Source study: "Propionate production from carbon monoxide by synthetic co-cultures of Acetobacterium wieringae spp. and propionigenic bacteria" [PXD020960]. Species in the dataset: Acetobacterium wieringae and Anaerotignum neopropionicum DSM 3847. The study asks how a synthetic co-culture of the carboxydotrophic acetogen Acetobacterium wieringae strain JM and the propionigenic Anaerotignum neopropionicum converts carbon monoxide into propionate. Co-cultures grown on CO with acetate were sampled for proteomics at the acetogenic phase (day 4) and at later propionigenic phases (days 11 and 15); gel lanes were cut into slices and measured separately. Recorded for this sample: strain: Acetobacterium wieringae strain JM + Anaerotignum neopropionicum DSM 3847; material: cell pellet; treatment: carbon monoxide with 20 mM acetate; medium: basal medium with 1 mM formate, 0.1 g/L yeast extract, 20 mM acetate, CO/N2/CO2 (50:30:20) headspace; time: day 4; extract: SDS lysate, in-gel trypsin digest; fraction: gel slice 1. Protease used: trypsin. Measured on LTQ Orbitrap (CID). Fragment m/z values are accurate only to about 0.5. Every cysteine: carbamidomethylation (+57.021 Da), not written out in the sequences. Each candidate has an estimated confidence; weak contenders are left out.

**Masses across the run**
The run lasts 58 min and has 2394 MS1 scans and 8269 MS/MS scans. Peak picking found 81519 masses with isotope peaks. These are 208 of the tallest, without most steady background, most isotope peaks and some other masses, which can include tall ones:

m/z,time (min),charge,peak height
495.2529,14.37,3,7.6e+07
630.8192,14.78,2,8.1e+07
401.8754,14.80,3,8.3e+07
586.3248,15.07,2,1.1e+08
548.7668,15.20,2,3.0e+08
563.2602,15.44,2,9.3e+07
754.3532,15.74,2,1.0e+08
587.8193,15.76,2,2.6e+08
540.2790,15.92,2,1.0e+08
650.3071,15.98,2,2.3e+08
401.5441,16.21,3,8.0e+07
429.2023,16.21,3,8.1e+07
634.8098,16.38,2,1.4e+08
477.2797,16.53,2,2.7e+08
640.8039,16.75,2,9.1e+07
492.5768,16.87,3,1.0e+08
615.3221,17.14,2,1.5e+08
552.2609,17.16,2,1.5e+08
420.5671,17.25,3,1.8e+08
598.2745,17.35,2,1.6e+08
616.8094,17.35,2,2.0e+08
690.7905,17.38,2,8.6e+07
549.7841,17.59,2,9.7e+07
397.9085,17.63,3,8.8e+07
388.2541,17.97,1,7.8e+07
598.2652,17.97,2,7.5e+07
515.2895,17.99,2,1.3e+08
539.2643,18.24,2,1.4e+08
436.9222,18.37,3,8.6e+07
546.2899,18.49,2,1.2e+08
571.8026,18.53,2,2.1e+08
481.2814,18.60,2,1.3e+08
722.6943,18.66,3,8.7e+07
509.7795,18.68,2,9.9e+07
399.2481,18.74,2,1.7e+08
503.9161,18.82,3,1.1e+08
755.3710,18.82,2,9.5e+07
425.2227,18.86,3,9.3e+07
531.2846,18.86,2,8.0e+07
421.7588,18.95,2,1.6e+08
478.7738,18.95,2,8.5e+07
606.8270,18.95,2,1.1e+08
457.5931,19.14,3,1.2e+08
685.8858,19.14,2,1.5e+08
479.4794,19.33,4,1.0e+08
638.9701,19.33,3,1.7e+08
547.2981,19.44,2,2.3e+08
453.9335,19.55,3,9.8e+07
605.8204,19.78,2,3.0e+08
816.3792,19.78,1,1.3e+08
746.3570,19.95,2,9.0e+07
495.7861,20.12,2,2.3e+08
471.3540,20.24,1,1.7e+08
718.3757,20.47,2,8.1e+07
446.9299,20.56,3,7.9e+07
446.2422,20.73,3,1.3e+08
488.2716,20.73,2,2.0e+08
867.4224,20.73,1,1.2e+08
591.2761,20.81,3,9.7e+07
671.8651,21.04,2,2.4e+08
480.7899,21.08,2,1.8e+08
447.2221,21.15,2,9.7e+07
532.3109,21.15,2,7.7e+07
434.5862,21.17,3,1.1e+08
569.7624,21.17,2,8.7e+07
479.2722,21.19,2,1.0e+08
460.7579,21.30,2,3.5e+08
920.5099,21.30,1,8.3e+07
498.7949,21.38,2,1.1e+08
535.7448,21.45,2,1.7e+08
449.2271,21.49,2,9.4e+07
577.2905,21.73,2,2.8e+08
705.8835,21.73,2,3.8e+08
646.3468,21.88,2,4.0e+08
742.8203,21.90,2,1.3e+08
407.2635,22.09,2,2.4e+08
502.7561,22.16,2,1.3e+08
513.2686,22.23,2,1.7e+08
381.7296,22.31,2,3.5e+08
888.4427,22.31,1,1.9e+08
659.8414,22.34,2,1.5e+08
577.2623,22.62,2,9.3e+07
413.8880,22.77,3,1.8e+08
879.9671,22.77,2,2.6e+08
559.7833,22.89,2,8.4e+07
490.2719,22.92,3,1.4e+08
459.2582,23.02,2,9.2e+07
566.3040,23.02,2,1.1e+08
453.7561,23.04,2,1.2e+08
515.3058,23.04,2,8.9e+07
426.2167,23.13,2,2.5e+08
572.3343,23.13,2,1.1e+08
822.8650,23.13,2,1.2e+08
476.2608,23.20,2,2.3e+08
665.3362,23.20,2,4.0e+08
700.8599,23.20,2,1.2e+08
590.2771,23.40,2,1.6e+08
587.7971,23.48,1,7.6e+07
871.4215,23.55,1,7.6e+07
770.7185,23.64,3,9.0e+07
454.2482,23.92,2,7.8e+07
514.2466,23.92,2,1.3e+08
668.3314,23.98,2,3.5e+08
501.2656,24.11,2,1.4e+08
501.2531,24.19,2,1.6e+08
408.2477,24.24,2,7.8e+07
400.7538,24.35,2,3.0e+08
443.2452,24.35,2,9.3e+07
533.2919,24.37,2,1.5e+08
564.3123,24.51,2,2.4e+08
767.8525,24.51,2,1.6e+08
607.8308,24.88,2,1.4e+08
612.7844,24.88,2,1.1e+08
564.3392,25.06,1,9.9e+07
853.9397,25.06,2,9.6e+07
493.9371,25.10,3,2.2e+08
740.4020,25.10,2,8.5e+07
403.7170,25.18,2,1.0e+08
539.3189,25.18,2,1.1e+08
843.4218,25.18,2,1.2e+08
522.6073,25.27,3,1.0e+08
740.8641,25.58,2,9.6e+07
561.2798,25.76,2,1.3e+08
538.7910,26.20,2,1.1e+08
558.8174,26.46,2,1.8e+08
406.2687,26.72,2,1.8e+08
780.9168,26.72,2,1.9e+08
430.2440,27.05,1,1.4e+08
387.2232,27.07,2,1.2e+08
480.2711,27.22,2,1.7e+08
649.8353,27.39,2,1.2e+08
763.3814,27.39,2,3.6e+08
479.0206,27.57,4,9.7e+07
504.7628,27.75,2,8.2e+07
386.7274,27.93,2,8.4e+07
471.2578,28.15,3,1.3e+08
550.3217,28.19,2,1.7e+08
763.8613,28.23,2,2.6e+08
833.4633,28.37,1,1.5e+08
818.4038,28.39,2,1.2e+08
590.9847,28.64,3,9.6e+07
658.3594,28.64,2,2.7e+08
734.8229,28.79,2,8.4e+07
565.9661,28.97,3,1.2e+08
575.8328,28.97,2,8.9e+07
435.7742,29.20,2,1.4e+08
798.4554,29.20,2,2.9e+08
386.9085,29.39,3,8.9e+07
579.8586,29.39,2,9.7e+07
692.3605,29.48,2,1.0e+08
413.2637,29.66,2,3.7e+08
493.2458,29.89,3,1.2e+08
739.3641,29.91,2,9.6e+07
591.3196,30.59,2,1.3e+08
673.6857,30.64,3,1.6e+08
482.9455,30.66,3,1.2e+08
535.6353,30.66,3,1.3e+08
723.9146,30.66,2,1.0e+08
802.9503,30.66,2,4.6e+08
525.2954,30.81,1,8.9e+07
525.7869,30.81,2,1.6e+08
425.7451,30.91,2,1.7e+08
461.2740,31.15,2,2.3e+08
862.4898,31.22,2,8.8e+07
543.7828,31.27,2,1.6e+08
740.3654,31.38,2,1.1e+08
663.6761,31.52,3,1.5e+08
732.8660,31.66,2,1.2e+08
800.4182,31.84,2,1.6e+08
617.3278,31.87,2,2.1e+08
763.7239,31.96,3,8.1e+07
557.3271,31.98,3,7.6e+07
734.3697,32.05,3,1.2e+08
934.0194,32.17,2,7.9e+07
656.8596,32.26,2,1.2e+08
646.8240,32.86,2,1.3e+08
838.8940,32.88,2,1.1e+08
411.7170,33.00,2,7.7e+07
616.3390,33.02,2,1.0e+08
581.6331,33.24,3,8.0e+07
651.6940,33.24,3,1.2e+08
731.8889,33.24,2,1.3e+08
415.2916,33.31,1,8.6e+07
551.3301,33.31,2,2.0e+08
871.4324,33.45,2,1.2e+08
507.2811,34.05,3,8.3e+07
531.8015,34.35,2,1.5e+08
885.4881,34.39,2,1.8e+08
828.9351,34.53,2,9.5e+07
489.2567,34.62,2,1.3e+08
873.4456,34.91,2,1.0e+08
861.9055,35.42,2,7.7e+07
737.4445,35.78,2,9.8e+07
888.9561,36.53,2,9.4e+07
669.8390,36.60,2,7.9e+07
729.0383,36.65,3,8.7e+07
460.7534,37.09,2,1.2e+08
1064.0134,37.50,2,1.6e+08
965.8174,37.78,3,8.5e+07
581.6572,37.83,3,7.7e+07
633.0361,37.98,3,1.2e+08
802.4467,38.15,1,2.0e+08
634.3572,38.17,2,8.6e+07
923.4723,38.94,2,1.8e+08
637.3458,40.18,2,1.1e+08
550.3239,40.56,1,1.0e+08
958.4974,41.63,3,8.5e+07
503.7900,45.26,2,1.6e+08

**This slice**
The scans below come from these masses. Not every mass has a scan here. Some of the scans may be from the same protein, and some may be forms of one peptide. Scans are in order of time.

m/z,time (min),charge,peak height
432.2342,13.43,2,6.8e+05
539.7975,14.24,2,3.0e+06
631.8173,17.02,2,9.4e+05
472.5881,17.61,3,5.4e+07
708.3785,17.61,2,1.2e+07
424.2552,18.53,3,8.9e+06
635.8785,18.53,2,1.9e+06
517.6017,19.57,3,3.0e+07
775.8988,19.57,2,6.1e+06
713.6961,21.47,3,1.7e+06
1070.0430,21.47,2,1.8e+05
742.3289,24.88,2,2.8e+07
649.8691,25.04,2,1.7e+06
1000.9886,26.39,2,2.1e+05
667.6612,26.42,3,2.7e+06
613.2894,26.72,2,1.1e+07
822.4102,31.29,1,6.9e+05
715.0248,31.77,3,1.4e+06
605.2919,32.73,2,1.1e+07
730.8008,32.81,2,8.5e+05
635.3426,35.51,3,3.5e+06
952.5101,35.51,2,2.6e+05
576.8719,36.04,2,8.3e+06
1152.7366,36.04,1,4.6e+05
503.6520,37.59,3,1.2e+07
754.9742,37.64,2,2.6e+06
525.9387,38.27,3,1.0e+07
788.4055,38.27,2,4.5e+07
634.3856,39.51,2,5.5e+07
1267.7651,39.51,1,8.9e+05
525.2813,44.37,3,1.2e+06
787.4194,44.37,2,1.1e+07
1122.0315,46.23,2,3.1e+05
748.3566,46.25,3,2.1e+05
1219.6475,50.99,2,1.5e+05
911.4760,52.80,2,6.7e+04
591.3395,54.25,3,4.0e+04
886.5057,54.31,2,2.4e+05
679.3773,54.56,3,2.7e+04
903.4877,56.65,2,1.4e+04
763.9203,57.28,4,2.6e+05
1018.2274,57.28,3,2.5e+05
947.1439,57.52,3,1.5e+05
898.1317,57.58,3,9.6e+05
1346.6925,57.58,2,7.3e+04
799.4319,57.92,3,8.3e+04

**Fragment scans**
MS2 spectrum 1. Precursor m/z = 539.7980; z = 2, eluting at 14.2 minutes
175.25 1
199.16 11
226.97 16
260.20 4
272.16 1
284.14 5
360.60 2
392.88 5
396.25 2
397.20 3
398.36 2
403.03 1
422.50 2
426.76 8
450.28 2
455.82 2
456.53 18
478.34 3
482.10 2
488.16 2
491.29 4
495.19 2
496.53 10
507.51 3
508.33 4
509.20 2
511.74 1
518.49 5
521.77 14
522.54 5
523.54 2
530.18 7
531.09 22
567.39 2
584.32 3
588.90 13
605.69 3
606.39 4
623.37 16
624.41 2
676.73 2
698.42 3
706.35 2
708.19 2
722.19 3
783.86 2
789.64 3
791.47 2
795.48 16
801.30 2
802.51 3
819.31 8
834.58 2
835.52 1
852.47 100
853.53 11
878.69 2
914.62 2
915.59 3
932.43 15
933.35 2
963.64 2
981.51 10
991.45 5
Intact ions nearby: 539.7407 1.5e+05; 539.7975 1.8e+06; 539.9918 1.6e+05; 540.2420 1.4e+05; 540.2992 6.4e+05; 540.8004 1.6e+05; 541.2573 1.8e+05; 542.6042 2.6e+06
Interpretation: PEGPNQPVIK
Conf.: almost certain, 99%
Annotated peaks:
a2	199.16
b2	226.97
y2	260.20
b3	284.14
y8^2+	426.76
y9^2+	491.29
b5	495.19
precursor-H2O^2+	531.09
y5	584.32
b6	623.37
b6 iso1	624.41
y6	698.42
a8	791.47
y7	795.48
b8-NH3	802.51
b8	819.31
y8	852.47
y8 iso1	853.53
b9-NH3	915.59
b9	932.43
b9 iso1	933.35
y9	981.51

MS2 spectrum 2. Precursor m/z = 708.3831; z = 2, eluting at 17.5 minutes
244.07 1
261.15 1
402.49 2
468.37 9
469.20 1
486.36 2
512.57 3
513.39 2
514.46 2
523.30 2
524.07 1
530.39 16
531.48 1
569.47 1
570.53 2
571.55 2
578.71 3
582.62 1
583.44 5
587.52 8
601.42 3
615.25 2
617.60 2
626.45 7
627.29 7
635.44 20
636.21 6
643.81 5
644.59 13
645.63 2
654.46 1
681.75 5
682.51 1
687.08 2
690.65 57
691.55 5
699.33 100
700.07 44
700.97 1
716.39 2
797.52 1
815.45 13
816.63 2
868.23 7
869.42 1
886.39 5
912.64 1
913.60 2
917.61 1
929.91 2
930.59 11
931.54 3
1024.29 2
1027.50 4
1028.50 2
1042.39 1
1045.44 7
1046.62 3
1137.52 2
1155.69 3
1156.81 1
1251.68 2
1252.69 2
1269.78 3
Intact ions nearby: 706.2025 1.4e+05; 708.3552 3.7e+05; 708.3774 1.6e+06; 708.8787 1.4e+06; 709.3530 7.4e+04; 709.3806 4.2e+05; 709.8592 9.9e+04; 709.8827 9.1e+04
Interpretation: ELKDDVADRLNK
Conf.: almost certain, 99%
Annotated peaks:
b4-H2O	468.37
b4	486.36
y9^2+	523.30
y4	530.39
y4 iso1	531.48
b5-H2O	583.44
y10^2+	587.52
b5	601.42
y11^2+	643.81
precursor-H2O^2+	699.33
y7	815.45
y7 iso1	816.63
b8-H2O	868.23
b8	886.39
y8-NH3	913.60
y8	930.59
y8 iso1	931.54
y9-H2O	1027.50
y9	1045.44
y9 iso1	1046.62

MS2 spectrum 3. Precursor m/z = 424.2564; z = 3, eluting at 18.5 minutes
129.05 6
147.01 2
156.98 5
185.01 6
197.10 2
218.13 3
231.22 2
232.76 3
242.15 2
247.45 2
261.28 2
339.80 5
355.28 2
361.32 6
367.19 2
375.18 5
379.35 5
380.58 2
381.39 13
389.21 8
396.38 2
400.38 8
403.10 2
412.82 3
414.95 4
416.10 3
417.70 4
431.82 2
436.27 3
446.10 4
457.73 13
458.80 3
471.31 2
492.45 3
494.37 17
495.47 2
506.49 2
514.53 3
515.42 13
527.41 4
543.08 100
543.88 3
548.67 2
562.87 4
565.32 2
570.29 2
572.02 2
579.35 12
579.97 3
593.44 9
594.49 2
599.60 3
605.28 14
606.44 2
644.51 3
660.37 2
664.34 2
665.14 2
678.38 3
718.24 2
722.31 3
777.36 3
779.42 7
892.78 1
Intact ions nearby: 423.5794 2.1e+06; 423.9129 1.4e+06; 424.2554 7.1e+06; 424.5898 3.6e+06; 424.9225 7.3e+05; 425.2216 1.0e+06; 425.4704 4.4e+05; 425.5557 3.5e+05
Interpretation: LKHIGEVLYAK
Conf.: almost certain, 99%
Annotated peaks:
y2	218.13
b6^2+	339.80
b3-H2O	361.32
b3	379.35
y3 or y7-H2O^2+	381.39
b4	492.45
y4	494.37
y4 iso1	495.47
y9^2+	515.42
b9^2+	527.41
b10^2+	562.87
y10^2+	579.35
y5	593.44
y5 iso1	594.49
b6	678.38
y7	779.42

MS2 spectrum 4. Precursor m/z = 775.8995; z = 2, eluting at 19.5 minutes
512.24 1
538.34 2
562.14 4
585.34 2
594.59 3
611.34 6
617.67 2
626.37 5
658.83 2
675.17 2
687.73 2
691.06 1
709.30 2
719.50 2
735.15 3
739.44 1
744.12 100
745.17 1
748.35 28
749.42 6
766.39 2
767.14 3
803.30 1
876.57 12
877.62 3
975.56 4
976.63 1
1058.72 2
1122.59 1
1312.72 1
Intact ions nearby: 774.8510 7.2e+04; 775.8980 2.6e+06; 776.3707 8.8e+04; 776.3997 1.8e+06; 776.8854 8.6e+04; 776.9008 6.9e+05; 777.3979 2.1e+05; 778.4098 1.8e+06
Interpretation: LGEEM(ox)VKPIYAER
Conf.: almost certain, 99%
Annotated peaks:
y4	538.34
y9^2+	562.14
y10^2+	626.37
b6	675.17
y12^2+	719.50
y6	748.35
y6 iso1	749.42
b7	803.30
y7	876.57
y7 iso1	877.62
y8	975.56
y8 iso1	976.63

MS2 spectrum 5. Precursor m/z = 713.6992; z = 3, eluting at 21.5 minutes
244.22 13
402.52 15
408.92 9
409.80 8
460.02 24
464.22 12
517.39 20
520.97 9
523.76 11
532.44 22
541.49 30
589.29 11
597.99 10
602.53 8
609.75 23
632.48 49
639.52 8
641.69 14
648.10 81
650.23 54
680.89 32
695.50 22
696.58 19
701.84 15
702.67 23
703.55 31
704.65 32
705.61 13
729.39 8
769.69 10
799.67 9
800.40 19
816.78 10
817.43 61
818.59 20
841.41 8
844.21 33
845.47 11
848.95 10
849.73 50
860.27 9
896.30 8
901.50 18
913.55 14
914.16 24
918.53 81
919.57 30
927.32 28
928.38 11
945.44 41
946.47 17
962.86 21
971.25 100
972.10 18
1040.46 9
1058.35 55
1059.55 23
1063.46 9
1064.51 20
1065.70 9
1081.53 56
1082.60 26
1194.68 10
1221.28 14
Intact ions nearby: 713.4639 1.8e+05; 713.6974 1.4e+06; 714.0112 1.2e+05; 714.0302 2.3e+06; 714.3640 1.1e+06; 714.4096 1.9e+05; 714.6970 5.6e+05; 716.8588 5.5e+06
Interpretation: VVDKCEITIYTNADDVKR
Conf.: almost certain, 99%
Annotated peaks:
y3	402.52
y8^2+	460.02
y4	517.39
b9-H2O^2+	520.97
y9-H2O^2+	532.44
y9^2+	541.49
y10^2+	597.99
b10-H2O^2+ or b5	602.53
y5	632.48
y11-H2O^2+	639.52
y11^2+ or y16^3+	648.10
y17^3+	680.89
y6	703.55
y12^2+	704.65
y13^2+	769.69
y7-NH3	800.40
y7	817.43
y7 iso1	818.59
b7	844.21
y14^2+	849.73
y8-NH3	901.50
y15^2+	913.55
y8	918.53
y8 iso1	919.57
b8	945.44
b8 iso1	946.47
y16^2+	971.25
b9	1058.35
y9	1081.53
y9 iso1	1082.60
y10	1194.68

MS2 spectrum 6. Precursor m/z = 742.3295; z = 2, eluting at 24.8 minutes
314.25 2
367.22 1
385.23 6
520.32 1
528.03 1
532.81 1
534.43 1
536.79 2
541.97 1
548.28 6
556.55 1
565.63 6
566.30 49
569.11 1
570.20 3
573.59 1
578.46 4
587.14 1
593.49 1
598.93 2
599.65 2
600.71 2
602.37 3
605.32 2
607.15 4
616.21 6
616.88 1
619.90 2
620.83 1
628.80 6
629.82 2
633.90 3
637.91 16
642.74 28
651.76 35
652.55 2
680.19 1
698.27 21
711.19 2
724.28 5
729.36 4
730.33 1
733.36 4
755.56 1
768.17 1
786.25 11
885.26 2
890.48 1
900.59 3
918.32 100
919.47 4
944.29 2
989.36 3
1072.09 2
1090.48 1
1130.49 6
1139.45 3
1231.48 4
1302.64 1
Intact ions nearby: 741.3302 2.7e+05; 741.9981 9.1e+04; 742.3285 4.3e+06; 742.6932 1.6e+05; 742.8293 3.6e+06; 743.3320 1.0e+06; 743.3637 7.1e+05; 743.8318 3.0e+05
Interpretation: FGADHAVGYPDTAY
Conf.: almost certain, 99%
Annotated peaks:
y5-H2O	548.28
y5	566.30
b12^2+	616.21
b13-H2O^2+	642.74
b13^2+	651.76
b7	698.27
y6	729.36
y6 iso1	730.33
precursor-H2O^2+	733.36
y7	786.25
b9	918.32
b9 iso1	919.47
b11	1130.49
b12	1231.48

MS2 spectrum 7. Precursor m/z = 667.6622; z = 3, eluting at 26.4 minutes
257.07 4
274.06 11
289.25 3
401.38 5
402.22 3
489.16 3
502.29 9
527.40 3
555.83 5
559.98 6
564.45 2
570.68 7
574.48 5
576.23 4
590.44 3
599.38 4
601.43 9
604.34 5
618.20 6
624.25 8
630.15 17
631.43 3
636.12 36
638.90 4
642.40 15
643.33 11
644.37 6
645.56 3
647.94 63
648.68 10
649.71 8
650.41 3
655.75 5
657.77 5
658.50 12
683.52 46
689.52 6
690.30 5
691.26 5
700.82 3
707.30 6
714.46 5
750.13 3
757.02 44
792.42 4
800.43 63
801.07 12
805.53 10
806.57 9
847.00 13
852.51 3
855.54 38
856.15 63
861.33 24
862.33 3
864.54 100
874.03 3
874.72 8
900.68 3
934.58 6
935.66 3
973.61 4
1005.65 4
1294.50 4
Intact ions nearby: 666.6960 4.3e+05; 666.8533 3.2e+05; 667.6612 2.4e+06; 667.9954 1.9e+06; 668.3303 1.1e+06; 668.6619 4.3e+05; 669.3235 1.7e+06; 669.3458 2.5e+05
Interpretation: LCQSFAPSHVCIVTPER
Conf.: almost certain, 99%
Annotated peaks:
b2	274.06
y3	401.38
b4	489.16
y4	502.29
b10^2+	564.45
y10^2+	599.38
y5	601.43
b5-H2O	618.20
y16-H2O^3+	624.25
y16^3+	630.15
b5	636.12
y11^2+	647.94
y12^2+	683.52
b12^2+	700.82
b6	707.30
y6	714.46
y13^2+	757.02
y14^2+	800.43
b14^2+	801.07
y15-H2O^2+	855.54
y15^2+	864.54
y7	874.72
y8	973.61

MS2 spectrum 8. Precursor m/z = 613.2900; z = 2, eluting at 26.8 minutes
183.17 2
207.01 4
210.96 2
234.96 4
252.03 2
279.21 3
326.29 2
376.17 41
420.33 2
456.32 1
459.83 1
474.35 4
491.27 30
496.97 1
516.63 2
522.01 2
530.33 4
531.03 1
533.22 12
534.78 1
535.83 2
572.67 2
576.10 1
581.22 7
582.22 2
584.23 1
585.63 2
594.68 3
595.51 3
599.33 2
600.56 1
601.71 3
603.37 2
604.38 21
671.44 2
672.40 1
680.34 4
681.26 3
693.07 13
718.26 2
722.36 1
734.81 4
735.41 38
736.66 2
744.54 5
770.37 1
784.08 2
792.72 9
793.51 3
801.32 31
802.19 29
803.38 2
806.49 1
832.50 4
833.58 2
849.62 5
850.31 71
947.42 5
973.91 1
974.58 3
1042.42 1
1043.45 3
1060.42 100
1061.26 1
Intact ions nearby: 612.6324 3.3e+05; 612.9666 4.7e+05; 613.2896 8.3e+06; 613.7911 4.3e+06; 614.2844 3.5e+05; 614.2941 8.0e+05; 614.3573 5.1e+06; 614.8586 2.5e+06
Interpretation: NHPALAMDPIM(ox)
Conf.: almost certain, 99%
Annotated peaks:
b2-NH3	234.96
b2	252.03
y2	279.21
y3	376.17
y4	491.27
b5	533.22
y6	693.07
b7	735.41
b8-H2O	832.50
b8-H2O iso1	833.58
b8	850.31
b9	947.42
y9	974.58
b10-NH3	1043.45
b10	1060.42
b10 iso1	1061.26

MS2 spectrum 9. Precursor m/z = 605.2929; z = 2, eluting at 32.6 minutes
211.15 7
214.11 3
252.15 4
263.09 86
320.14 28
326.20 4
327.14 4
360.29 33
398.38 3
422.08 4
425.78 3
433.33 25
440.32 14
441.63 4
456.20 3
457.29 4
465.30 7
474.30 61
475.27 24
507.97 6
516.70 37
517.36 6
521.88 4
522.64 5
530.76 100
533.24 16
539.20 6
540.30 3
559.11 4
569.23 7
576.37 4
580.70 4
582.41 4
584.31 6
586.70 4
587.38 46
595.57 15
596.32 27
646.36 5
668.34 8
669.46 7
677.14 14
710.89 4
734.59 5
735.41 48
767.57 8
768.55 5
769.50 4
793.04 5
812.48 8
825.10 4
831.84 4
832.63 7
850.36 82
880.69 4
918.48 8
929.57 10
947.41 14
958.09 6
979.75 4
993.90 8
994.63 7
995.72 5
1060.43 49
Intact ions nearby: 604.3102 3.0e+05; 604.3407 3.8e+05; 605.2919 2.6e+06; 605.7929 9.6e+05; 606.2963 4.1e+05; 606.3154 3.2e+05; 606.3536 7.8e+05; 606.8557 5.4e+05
Against scan 8, the neutral mass is about 15.99 Da lighter. Recurring here: that scan's b2, b5, b7, b8, b9 and b10. Shifted by that mass: scan 8's y2 to 263.09, y3 to 360.29, y6 to 677.14.
Interpretation: NHPALAMDPIM
Conf.: almost certain, 99%
Annotated peaks:
b2	252.15
y2	263.09
y3	360.29
b9^2+	474.30
b10^2+	530.76
b5	533.24
precursor-H2O^2+	596.32
y6	677.14
b7	735.41
b8	850.36
b9-H2O	929.57
b9	947.41
b10	1060.43

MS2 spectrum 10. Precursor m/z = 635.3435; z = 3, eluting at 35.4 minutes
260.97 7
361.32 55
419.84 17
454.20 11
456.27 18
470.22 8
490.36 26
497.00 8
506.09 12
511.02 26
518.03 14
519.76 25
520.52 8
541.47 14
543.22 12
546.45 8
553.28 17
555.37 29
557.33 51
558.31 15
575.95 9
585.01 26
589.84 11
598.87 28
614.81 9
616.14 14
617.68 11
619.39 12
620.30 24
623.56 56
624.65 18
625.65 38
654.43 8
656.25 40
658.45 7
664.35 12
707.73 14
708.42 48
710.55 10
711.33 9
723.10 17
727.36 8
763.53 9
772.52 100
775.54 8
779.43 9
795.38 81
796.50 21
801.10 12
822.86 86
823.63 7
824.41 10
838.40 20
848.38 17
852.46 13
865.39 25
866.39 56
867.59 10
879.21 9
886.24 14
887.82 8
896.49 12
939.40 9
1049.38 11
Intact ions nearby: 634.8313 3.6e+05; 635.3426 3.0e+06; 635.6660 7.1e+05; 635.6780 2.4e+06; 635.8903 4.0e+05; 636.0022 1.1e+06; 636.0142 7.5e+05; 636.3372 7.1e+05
Interpretation: VTKIDVPVSVASAFEGER
Conf.: almost certain, 99%
Annotated peaks:
y3	361.32
b9^2+	470.22
y4	490.36
b10-H2O^2+	511.02
b10^2+	519.76
b11-H2O^2+	546.45
b11^2+	555.37
b5	557.33
b5 iso1	558.31
b12^2+	598.87
y5-H2O	619.39
y5-NH3	620.30
b13-H2O^2+	625.65
b6	656.25
y6	708.42
b15-H2O^2+	763.53
b15^2+	772.52
y7	795.38
y7 iso1	796.50
b16^2+	801.10
y8-H2O	848.38
b8 or y16^2+	852.46
b17^2+	865.39
y8	866.39
b9	939.40

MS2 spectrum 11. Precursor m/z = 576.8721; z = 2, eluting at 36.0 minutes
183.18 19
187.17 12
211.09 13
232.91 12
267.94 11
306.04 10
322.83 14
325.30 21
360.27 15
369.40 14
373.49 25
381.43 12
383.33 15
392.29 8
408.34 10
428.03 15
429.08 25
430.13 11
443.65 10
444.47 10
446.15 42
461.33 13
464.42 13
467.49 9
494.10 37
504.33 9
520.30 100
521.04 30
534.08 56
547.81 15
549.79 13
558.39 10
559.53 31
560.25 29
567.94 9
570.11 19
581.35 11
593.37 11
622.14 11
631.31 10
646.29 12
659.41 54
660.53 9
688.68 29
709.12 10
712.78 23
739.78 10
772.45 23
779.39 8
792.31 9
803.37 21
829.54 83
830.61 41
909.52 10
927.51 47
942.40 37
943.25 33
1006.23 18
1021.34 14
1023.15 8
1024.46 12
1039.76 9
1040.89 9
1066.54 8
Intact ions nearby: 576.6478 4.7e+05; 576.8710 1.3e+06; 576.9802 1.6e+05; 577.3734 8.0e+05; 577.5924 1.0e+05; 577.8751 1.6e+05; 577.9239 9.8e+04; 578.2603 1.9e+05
Interpretation: LPLGIVVTVGGK
Conf.: almost certain, 99%
Annotated peaks:
a2	183.18
b2	211.09
b3-H2O	306.04
y4	360.27
y5	461.33
b5	494.10
y11^2+	520.30
y6	560.25
precursor-H2O^2+	567.94
b6	593.37
y7	659.41
y7 iso1	660.53
y8	772.45
y9	829.54
y9 iso1	830.61
y10	942.40
y11	1039.76

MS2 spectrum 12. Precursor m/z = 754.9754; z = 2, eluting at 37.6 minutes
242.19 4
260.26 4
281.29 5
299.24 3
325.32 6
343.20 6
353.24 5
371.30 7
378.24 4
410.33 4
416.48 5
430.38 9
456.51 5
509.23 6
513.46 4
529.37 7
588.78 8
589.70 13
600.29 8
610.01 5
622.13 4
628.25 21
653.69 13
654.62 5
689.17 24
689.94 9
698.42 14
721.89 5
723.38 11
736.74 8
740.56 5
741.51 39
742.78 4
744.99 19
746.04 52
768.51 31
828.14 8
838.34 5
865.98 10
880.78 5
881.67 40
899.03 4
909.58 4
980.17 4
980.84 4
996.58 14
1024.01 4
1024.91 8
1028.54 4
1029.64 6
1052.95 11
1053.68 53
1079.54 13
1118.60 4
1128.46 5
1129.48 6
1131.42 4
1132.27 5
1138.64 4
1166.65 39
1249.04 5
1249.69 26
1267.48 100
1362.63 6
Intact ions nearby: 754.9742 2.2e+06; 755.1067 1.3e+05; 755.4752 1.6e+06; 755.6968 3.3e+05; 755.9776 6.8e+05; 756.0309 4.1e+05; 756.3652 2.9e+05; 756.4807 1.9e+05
Interpretation: IKTLGDLPAAVGILK
Conf.: almost certain, 99%
Annotated peaks:
y2	260.26
b3-H2O	325.32
b3	343.20
y4	430.38
b5	513.46
y5	529.37
y6 or a6	600.29
b6	628.25
y14^2+	698.42
b7-H2O	723.38
b7	741.51
precursor-H2O^2+	746.04
y8	768.51
b8	838.34
y9	881.67
b9	909.58
y10	996.58
y11	1053.68
b11	1079.54
b12-H2O	1118.60
y12	1166.65
b13	1249.69
y13	1267.48
b14	1362.63

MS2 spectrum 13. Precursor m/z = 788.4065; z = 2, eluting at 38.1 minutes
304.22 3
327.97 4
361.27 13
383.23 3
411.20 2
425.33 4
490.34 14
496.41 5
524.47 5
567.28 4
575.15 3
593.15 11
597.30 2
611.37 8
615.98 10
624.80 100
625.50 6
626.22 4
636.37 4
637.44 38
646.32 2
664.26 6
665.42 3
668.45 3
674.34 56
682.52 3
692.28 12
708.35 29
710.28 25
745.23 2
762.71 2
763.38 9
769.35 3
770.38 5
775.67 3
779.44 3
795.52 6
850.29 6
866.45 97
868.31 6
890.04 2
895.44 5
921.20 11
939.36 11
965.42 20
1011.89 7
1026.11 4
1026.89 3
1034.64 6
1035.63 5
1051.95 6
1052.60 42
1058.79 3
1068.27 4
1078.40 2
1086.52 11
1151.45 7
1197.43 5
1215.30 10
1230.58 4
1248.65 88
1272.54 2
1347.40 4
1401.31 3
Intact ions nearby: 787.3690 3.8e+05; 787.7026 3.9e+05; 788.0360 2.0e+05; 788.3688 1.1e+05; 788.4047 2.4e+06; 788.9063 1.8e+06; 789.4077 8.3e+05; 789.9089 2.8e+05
Compared with scan 10, the neutral mass is about 328.21 Da lighter. The peaks in common include scan 10's y3, y4, y6, y7 and y8. Shifted by that mass: scan 10's b9 to 611.37 (b6 here).
Interpretation: IDVPVSVASAFEGER
Conf.: almost certain, 99%
Annotated peaks:
y2	304.22
y3	361.27
b4	425.33
y4	490.34
a5	496.41
b5	524.47
b6-H2O	593.15
b6	611.37
y12-H2O^2+	615.98
y12^2+	624.80
y5	637.44
y13^2+	674.34
a7	682.52
b7-H2O	692.28
y6	708.35
b7	710.28
b8-H2O	763.38
precursor-H2O^2+	779.44
y7	795.52
y8	866.45
b9	868.31
b10	939.36
y9	965.42
y10-H2O	1034.64
y10	1052.60
b11	1086.52
y11	1151.45
y12-H2O	1230.58
y12	1248.65
b13	1272.54

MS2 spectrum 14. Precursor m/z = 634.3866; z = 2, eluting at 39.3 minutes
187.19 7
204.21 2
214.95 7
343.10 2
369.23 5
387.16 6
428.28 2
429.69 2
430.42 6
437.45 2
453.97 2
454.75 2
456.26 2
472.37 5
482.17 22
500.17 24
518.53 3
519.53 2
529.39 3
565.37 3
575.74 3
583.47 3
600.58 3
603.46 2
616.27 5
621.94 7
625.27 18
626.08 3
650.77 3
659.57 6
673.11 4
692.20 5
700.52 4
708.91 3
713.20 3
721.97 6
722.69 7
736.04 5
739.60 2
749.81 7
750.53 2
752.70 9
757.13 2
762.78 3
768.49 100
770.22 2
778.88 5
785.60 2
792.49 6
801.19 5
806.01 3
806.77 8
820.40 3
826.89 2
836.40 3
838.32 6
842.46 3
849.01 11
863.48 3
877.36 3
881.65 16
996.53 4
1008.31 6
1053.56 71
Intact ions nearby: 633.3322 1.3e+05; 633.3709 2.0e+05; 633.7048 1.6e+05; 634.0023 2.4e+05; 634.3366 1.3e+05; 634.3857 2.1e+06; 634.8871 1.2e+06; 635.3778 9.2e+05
Against scan 12, this peptide measures about 241.18 Da lighter. Shared peaks include that scan's y4, y5, y8, y9, y10 and y11. Shifted by that mass: scan 12's b6 to 387.16 (b4 here), b7 to 500.17 (b5 here), b11 to 838.32 (b9 here).
Interpretation: TLGDLPAAVGILK
Conf.: almost certain, 99%
Annotated peaks:
a2	187.19
b2	214.95
b4-H2O	369.23
b4	387.16
y4	430.42
b5-H2O	482.17
b5	500.17
y5	529.39
precursor-H2O^2+	625.27
y8	768.49
b9-H2O	820.40
b9	838.32
b10-H2O	877.36
y9	881.65
y10	996.53
y11	1053.56

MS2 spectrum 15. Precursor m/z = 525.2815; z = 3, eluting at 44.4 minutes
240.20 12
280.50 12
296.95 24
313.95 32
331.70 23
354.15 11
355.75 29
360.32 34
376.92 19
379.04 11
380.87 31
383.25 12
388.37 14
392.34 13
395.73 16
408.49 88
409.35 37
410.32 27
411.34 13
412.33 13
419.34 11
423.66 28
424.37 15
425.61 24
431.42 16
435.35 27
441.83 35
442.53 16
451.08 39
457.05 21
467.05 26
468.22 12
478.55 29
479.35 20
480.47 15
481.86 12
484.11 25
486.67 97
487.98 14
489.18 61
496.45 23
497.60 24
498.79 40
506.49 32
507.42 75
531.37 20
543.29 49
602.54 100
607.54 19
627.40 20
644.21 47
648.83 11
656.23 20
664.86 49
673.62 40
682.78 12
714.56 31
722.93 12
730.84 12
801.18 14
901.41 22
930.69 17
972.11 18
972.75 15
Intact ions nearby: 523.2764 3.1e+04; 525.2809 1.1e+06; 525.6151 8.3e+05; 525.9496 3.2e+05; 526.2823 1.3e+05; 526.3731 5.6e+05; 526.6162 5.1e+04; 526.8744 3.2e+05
Interpretation: M(ox)VGNIIEQALEGGVK
Conf.: almost certain, 99%
Annotated peaks:
y4	360.32
b8^2+	451.08
b9^2+	486.67
y5	489.18
b5	531.37
b10^2+	543.29
y6	602.54
b13^2+ or y13^2+	664.86
y7	673.62
b8	901.41
y9	930.69
b9	972.75

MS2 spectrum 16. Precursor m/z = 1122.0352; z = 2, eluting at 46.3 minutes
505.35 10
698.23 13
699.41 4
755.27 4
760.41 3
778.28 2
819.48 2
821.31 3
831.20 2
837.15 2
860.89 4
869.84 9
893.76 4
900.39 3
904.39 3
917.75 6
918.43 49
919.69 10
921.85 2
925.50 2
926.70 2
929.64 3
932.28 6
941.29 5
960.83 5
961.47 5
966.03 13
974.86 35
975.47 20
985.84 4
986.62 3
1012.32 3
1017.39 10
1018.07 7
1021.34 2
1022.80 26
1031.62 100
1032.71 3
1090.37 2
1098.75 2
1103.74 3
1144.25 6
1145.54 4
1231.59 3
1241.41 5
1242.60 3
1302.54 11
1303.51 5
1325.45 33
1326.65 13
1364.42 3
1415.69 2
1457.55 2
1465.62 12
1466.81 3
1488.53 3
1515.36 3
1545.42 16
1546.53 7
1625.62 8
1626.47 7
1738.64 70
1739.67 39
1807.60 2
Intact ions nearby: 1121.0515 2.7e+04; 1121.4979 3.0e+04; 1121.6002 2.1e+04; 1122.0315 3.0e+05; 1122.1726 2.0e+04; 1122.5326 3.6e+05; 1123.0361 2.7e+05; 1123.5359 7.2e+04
Compared with scan 6, this peptide measures about 759.41 Da heavier. Shared peaks include that scan's b7, b9 and b12. Shifted by that mass, divided by the ion's charge: scan 6's b13^2+ to 1031.62 (b19^2+ here), y5 to 1325.45 (y11 here), y6 to 1488.53 (y12 here), y7 to 1545.42 (y13 here).
Interpretation: FGADHAVGYPDTAYCLPIIY
Conf.: almost certain, 99%
Annotated peaks:
y4	505.35
b7	698.23
b7 iso1	699.41
b8	755.27
y6-H2O	760.41
y6	778.28
b16^2+	869.84
b9-H2O	900.39
b9	918.43
y7	941.29
b18-H2O^2+	966.03
b18^2+	974.86
y8	1012.32
b19^2+	1031.62
b12	1231.59
b13	1302.54
b13 iso1	1303.51
y11	1325.45
b14	1465.62
b14 iso1	1466.81
y12	1488.53
y13	1545.42
y13 iso1	1546.53
b15	1625.62
b15 iso1	1626.47
b16	1738.64
b16 iso1	1739.67

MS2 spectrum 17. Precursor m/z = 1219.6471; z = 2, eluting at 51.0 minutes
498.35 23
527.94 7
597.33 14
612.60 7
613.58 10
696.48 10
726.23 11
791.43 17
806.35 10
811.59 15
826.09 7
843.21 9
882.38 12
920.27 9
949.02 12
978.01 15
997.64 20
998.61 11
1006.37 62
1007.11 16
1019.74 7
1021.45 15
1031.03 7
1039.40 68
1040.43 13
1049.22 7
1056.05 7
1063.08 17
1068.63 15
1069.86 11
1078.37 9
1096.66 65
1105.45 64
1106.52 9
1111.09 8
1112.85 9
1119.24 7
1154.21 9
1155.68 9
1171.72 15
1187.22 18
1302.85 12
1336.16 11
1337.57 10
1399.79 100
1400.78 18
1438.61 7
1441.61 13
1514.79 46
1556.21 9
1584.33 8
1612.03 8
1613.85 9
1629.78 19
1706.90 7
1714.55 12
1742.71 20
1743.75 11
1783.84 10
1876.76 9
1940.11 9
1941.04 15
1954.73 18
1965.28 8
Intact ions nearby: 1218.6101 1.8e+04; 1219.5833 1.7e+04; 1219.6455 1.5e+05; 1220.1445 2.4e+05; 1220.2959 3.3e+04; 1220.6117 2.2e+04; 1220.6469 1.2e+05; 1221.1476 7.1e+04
Interpretation: ITVIGPDIDDPSFADADVVRLPL
Conf.: almost certain, 99%
Annotated peaks:
y4	498.35
y5	597.33
y6 or b7	696.48
b8-H2O	791.43
y7	811.59
y8	882.38
y18^2+	978.01
y9	997.64
y9 iso1	998.61
y19^2+	1006.37
b10-H2O	1021.45
b10	1039.40
b10 iso1	1040.43
b20^2+	1049.22
y20^2+	1063.08
y10	1068.63
b21-H2O^2+	1096.66
b21^2+	1105.45
y21^2+	1112.85
b22^2+ or y22-H2O^2+	1154.21
y12	1302.85
y13	1399.79
y13 iso1	1400.78
b14	1441.61
y14	1514.79
y15-H2O	1612.03
y15	1629.78
b17 or y16	1742.71
b19	1941.04
y18	1954.73

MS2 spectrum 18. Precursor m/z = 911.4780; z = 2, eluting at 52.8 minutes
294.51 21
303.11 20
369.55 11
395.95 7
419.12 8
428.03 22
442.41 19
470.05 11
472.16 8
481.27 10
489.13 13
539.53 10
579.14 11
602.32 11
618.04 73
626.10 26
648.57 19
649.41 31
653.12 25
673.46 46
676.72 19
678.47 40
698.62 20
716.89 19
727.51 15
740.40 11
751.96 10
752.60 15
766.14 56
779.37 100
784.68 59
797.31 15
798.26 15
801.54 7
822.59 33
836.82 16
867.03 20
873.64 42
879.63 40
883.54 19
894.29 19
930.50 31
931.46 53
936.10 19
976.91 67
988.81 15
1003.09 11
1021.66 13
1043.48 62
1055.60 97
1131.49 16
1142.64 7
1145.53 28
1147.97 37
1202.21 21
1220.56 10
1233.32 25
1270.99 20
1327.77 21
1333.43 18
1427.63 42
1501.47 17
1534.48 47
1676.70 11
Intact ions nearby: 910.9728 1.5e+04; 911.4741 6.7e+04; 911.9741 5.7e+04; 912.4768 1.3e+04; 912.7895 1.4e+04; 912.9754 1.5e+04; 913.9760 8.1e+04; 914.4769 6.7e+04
Relative to scan 15, this peptide measures about 248.12 Da heavier. Shared peaks include scan 15's y5, y6, y7 and y9. Shifted by that mass: that scan's b5 to 779.37 (b7 here), b9 to 1220.56 (b11 here).
Interpretation: TFM(ox)VGNIIEQALEGGVK
Conf.: almost certain, 99%
Annotated peaks:
y3	303.11
y5-NH3	472.16
y5	489.13
y11^2+	579.14
y6	602.32
y7	673.46
b7	779.37
y8	801.54
y9	930.50
y10	1043.48
b10-H2O	1131.49
b11	1220.56
y13	1327.77

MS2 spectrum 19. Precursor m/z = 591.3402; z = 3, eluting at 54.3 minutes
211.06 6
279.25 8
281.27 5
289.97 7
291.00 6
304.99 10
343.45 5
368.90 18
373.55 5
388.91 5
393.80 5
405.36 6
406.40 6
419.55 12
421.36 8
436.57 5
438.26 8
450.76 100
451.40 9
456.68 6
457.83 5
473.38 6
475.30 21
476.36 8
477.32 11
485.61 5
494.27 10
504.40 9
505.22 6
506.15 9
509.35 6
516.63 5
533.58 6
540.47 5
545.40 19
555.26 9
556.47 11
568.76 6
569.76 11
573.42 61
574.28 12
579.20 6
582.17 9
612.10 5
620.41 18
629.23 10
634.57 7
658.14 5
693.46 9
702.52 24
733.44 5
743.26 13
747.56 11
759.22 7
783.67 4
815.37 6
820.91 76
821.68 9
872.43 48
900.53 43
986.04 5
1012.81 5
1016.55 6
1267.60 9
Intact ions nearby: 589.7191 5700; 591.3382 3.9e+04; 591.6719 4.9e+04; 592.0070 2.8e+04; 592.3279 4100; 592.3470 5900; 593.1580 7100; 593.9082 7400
Interpretation: AALIFGGIEPGKLPEFL
Conf.: almost certain, 99%
Annotated peaks:
y2	279.25
b9^2+	436.57
y8^2+	450.76
y9-H2O^2+	506.15
b6-H2O	555.26
b12-H2O^2+	568.76
b6	573.42
b6 iso1	574.28
y12^2+	629.23
b13^2+	634.57
y13-H2O^2+	693.46
y13^2+	702.52
b8	743.26
b15^2+	747.56
y15^2+	815.37
b16^2+	820.91
b9	872.43
y8	900.53
b13	1267.60

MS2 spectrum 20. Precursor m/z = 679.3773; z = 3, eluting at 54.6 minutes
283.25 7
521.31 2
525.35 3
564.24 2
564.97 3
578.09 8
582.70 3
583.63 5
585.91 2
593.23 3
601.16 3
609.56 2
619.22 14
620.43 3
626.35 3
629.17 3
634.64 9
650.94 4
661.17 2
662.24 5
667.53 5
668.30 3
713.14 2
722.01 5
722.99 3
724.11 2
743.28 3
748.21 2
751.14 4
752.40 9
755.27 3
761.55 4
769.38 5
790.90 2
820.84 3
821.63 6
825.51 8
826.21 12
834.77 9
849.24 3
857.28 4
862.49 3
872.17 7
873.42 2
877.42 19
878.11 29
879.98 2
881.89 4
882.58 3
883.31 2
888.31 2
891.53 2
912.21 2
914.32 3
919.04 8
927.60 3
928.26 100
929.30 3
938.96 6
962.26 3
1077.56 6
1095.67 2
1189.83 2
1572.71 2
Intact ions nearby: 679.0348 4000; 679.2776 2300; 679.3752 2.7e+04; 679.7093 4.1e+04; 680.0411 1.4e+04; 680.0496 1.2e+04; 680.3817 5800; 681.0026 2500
Interpretation: AALIFGGIEPGKLPEFLTY
Conf.: highly likely, 90%
Annotated peaks:
y2	283.25
b12^2+	578.09
b13^2+	634.64
y6	769.38
y15-H2O^2+	825.51
y15^2+	834.77
b17^2+	877.42
b18^2+	928.26

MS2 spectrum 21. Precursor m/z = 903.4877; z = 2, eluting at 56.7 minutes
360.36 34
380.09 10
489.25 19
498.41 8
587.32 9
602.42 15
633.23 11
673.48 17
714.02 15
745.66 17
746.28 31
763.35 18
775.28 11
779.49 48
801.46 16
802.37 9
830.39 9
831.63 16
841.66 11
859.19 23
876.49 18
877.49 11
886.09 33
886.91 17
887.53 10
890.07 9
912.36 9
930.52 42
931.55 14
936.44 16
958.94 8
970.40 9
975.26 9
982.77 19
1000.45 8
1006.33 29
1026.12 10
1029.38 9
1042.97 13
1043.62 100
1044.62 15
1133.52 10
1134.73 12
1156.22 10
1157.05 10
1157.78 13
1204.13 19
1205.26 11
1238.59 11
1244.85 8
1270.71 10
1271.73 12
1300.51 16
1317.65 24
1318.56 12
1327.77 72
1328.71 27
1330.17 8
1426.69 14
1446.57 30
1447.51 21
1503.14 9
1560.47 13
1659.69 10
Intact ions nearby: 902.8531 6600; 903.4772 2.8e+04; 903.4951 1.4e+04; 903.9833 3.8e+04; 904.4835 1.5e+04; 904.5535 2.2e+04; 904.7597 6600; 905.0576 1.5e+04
Against scan 18, this peptide measures about 15.98 Da lighter. The peaks in common include scan 18's y5, y6, y7, y8, y9, y10 and y13. Moved by the same mass: that scan's b7 to 763.35.
Interpretation: TFMVGNIIEQALEGGVK
Conf.: highly likely, 90%
Annotated peaks:
y4	360.36
b3	380.09
y5	489.25
y6	602.42
b6-NH3	633.23
y7	673.48
y14^2+	714.02
b7-NH3	746.28
b7	763.35
y15^2+	779.49
y8	801.46
y8 iso1	802.37
b8	876.49
b8 iso1	877.49
y9	930.52
y9 iso1	931.55
y10	1043.62
y10 iso1	1044.62
b10	1133.52
y12	1270.71
b12	1317.65
b12 iso1	1318.56
y13	1327.77
y13 iso1	1328.71
y14	1426.69
b13	1446.57
b13 iso1	1447.51

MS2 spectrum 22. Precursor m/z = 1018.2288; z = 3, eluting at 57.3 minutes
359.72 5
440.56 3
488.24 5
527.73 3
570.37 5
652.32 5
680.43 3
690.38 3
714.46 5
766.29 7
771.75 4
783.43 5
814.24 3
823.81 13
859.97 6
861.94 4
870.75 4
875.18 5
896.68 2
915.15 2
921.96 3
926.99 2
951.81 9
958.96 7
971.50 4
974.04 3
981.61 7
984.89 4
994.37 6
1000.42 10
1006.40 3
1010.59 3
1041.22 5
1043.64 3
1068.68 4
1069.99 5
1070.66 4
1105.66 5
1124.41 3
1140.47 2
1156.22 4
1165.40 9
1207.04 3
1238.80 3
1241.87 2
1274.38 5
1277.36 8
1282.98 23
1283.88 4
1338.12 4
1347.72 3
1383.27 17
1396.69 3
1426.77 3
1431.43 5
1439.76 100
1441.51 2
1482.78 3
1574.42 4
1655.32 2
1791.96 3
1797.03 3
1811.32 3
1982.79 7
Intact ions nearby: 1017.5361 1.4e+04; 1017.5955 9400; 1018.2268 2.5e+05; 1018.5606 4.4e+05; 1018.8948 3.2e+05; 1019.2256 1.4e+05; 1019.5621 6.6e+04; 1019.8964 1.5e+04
Interpretation: SLITNKEDLGEALNAGLATAVGAEIIEAIR
Conf.: highly likely, 90%
Annotated peaks:
y4	488.24
y6	714.46
y19^2+	926.99
y28^3+	951.81
y9	971.50
b22^2+	1069.99
y10	1070.66
b23^2+	1105.66
b26^2+	1282.98
b27^2+	1347.72
b28^2+	1383.27
b29^2+	1439.76

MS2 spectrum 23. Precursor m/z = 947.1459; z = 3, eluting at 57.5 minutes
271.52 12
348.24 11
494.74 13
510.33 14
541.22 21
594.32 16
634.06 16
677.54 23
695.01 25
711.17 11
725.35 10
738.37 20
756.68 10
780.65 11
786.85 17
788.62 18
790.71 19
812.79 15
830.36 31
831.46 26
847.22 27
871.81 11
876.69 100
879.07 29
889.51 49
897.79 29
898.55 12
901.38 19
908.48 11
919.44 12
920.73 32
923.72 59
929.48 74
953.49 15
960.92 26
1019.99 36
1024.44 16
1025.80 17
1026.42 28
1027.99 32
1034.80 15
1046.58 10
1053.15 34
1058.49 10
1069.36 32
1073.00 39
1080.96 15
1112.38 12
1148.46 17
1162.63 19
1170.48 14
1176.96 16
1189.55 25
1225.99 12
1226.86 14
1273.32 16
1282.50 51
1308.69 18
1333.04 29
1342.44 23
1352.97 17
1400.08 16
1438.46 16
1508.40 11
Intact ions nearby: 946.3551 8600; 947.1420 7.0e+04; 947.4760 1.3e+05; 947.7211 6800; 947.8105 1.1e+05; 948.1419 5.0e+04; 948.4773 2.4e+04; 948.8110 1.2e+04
Interpretation: M(ox)SLTDLIYAGSNAVAGLTEGAVNDAIEK
Conf.: highly likely, 90%
Annotated peaks:
b3	348.24
b13^2+ or b6	677.54
y7	788.62
y19^2+	908.48
b8	953.49
b9	1024.44
y21^2+	1025.80
b21^2+	1026.42
y22-H2O^2+	1073.00
b25^2+	1225.99
b12 or b26^2+	1282.50

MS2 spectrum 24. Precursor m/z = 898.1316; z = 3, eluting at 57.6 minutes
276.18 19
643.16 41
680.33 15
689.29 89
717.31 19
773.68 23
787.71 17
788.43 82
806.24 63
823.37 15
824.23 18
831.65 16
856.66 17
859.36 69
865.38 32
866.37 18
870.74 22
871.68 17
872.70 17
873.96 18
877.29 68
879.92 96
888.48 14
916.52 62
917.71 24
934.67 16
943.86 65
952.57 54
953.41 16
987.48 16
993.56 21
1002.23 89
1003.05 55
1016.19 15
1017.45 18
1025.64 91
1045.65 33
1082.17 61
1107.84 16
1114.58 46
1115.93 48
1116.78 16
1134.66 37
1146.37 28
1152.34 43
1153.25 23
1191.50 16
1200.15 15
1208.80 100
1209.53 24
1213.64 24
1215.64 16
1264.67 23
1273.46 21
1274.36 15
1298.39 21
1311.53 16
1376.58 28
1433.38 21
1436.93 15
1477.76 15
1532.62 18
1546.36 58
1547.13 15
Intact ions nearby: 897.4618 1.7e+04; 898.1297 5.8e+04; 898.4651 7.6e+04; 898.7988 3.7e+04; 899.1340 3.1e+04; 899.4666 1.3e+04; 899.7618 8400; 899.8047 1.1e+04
Against scan 23, this peptide measures about 147.04 Da lighter. The peaks in common include that scan's y7 and y21^2+. Shifted by that mass, divided by the ion's charge: that scan's b8 to 806.24 (b7 here), b9 to 877.29 (b8 here), b21^2+ to 952.57 (b20^2+ here), b25^2+ to 1152.34 (b24^2+ here).
Interpretation: SLTDLIYAGSNAVAGLTEGAVNDAIEK
Conf.: almost certain, 99%
Annotated peaks:
y2	276.18
b6	643.16
y6	689.29
b15^2+	717.31
b16^2+	773.68
y7	788.43
b7	806.24
b17^2+	824.23
y8	859.36
b8	877.29
y18^2+	879.92
y9	916.52
y9 iso1	917.71
y20^2+	943.86
b20^2+	952.57
b21^2+	1002.23
y21^2+	1025.64
y10	1045.65
y22^2+	1082.17
y11	1146.37
b24^2+	1152.34
b25-H2O^2+	1200.15
b25^2+	1208.80
b26-H2O^2+	1264.67
b26^2+	1273.46
b14	1376.58

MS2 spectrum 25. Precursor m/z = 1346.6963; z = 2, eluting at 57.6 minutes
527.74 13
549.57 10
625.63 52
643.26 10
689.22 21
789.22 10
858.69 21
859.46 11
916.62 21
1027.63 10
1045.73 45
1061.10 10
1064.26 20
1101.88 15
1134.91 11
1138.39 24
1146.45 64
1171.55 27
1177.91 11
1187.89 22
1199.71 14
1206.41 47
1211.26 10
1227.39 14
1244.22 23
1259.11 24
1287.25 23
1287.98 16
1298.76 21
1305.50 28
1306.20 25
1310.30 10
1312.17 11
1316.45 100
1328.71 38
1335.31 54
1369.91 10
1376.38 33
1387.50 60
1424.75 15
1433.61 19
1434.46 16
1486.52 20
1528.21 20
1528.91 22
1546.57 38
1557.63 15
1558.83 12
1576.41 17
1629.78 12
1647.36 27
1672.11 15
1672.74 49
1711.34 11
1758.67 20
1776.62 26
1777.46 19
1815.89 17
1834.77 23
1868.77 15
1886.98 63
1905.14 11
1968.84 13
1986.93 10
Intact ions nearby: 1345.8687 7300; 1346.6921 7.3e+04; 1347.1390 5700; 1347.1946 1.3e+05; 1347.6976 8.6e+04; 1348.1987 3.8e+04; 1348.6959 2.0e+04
Same neutral mass as scan 24, in a different charge state and at about the same time. The peaks in common include that scan's b6, b14, y6 and y11.
Interpretation: SLTDLIYAGSNAVAGLTEGAVNDAIEK
Conf.: almost certain, 99%
Annotated peaks:
b6	643.26
y6	689.22
y23^2+	1138.39
y11	1146.45
b12	1206.41
b13	1305.50
y13	1316.45
b14	1376.38
y14	1387.50
b15	1433.61
b15 iso1	1434.46
y15	1486.52
b16	1546.57
y16	1557.63
b17-H2O	1629.78
y18	1758.67
b18	1776.62
b18 iso1	1777.46
y19 or b19-H2O	1815.89
y20-H2O	1868.77
y20	1886.98
b21-NH3	1986.93

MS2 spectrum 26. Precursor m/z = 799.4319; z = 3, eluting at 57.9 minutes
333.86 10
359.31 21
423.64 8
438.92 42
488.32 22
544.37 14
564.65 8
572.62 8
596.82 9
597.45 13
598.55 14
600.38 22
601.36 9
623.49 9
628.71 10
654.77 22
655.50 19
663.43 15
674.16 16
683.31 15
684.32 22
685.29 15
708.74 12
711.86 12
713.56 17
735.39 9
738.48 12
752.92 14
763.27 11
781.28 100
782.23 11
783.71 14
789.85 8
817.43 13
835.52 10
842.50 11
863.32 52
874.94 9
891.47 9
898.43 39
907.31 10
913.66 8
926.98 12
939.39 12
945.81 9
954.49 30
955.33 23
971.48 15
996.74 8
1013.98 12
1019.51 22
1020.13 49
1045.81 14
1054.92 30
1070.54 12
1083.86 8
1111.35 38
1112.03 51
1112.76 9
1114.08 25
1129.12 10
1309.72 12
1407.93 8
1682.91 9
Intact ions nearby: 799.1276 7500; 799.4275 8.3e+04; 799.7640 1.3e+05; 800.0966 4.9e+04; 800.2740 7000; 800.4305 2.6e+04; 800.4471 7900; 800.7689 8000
Relative to scan 22, the neutral mass is about 656.39 Da lighter. Recurring here: scan 22's y4, y9, y10 and y19^2+. Shifted by that mass, divided by the ion's charge: that scan's b27^2+ to 1019.51 (b21^2+ here), b28^2+ to 1054.92 (b22^2+ here), b29^2+ to 1112.03 (b23^2+ here).
Interpretation: EDLGEALNAGLATAVGAEIIEAIR
Conf.: almost certain, 99%
Annotated peaks:
y3	359.31
y4	488.32
b5	544.37
b13^2+	628.71
b15^2+	713.56
b8	842.50
y18^2+	891.47
b19^2+	898.43
b9	913.66
y19^2+	926.98
y9	971.48
b21^2+	1019.51
y21^2+	1020.13
b22^2+	1054.92
y10	1070.54
b23^2+	1112.03
b18	1682.91

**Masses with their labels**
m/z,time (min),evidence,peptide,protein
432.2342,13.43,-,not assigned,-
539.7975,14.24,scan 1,PEGPNQPVIK,CO-methylating acetyl-CoA synthase (A0A1F2PET3)
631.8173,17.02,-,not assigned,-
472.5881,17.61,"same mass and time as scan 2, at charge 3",ELKDDVADRLNK,CO-methylating acetyl-CoA synthase (A0A1F2PET3)
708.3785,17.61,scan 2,ELKDDVADRLNK,CO-methylating acetyl-CoA synthase (A0A1F2PET3)
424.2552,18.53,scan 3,LKHIGEVLYAK,CO-methylating acetyl-CoA synthase (A0A1F2PET3)
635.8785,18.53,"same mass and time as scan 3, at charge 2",LKHIGEVLYAK,CO-methylating acetyl-CoA synthase (A0A1F2PET3)
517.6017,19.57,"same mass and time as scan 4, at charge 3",LGEEM(ox)VKPIYAER,CO-methylating acetyl-CoA synthase (A0A1F2PET3)
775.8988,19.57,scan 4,LGEEM(ox)VKPIYAER,CO-methylating acetyl-CoA synthase (A0A1F2PET3)
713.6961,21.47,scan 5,VVDKCEITIYTNADDVKR,CO-methylating acetyl-CoA synthase (A0A1F2PET3)
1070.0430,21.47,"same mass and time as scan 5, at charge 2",VVDKCEITIYTNADDVKR,CO-methylating acetyl-CoA synthase (A0A1F2PET3)
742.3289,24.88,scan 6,FGADHAVGYPDTAY,CO-methylating acetyl-CoA synthase (A0A1F2PET3)
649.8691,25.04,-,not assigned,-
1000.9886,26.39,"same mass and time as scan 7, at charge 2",LCQSFAPSHVCIVTPER,CO-methylating acetyl-CoA synthase (A0A1F2PET3)
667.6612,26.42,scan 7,LCQSFAPSHVCIVTPER,CO-methylating acetyl-CoA synthase (A0A1F2PET3)
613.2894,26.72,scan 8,NHPALAMDPIM(ox),CO-methylating acetyl-CoA synthase (A0A1F2PET3)
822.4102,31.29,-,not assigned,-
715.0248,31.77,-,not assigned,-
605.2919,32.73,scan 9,NHPALAMDPIM,CO-methylating acetyl-CoA synthase (A0A1F2PET3)
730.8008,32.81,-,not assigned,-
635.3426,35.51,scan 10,VTKIDVPVSVASAFEGER,CO-methylating acetyl-CoA synthase (A0A1F2PET3)
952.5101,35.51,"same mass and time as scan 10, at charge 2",VTKIDVPVSVASAFEGER,CO-methylating acetyl-CoA synthase (A0A1F2PET3)
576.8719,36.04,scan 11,LPLGIVVTVGGK,CO-methylating acetyl-CoA synthase (A0A1F2PET3)
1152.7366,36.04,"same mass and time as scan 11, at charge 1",LPLGIVVTVGGK,CO-methylating acetyl-CoA synthase (A0A1F2PET3)
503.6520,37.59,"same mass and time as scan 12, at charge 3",IKTLGDLPAAVGILK,CO-methylating acetyl-CoA synthase (A0A1F2PET3)
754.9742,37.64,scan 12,IKTLGDLPAAVGILK,CO-methylating acetyl-CoA synthase (A0A1F2PET3)
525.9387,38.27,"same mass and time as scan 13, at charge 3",IDVPVSVASAFEGER,CO-methylating acetyl-CoA synthase (A0A1F2PET3)
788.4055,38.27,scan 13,IDVPVSVASAFEGER,CO-methylating acetyl-CoA synthase (A0A1F2PET3)
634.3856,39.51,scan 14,TLGDLPAAVGILK,CO-methylating acetyl-CoA synthase (A0A1F2PET3)
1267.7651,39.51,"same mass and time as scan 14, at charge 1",TLGDLPAAVGILK,CO-methylating acetyl-CoA synthase (A0A1F2PET3)
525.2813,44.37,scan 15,M(ox)VGNIIEQALEGGVK,CO-methylating acetyl-CoA synthase (A0A1F2PET3)
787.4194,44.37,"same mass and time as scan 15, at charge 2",M(ox)VGNIIEQALEGGVK,CO-methylating acetyl-CoA synthase (A0A1F2PET3)
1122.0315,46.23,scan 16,FGADHAVGYPDTAYCLPIIY,CO-methylating acetyl-CoA synthase (A0A1F2PET3)
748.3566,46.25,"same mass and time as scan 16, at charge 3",FGADHAVGYPDTAYCLPIIY,CO-methylating acetyl-CoA synthase (A0A1F2PET3)
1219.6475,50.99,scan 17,ITVIGPDIDDPSFADADVVRLPL,CO-methylating acetyl-CoA synthase (A0A1F2PET3)
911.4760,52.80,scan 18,TFM(ox)VGNIIEQALEGGVK,CO-methylating acetyl-CoA synthase (A0A1F2PET3)
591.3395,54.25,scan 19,AALIFGGIEPGKLPEFL,CO-methylating acetyl-CoA synthase (A0A1F2PET3)
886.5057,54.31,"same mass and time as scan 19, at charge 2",AALIFGGIEPGKLPEFL,CO-methylating acetyl-CoA synthase (A0A1F2PET3)
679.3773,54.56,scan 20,AALIFGGIEPGKLPEFLTY,CO-methylating acetyl-CoA synthase (A0A1F2PET3)
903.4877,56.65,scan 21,TFMVGNIIEQALEGGVK,CO-methylating acetyl-CoA synthase (A0A1F2PET3)
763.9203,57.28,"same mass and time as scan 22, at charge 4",SLITNKEDLGEALNAGLATAVGAEIIEAIR,CO-methylating acetyl-CoA synthase (A0A1F2PET3)
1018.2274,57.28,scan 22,SLITNKEDLGEALNAGLATAVGAEIIEAIR,CO-methylating acetyl-CoA synthase (A0A1F2PET3)
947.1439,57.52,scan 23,M(ox)SLTDLIYAGSNAVAGLTEGAVNDAIEK,CO-methylating acetyl-CoA synthase (A0A1F2PET3)
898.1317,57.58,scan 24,SLTDLIYAGSNAVAGLTEGAVNDAIEK,CO-methylating acetyl-CoA synthase (A0A1F2PET3)
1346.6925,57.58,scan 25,SLTDLIYAGSNAVAGLTEGAVNDAIEK,CO-methylating acetyl-CoA synthase (A0A1F2PET3)
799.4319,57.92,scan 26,EDLGEALNAGLATAVGAEIIEAIR,CO-methylating acetyl-CoA synthase (A0A1F2PET3)

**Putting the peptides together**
- Scans 1, 2, 3, 4, 5, 6, 7, 8, 9, 10, 11, 12, 13, 14, 15, 16, 17, 18, 19, 20, 21, 22, 23, 24, 25 and 26: 23 peptides of CO-methylating acetyl-CoA synthase (ACWI_29210, A0A1F2PET3). These scans cover residues 1-48, 55-99, 162-178, 205-223, 292-309, 343-374, 422-432, 440-470, 490-506, 526-535, 655-666 and 701-711 of its 711 residues.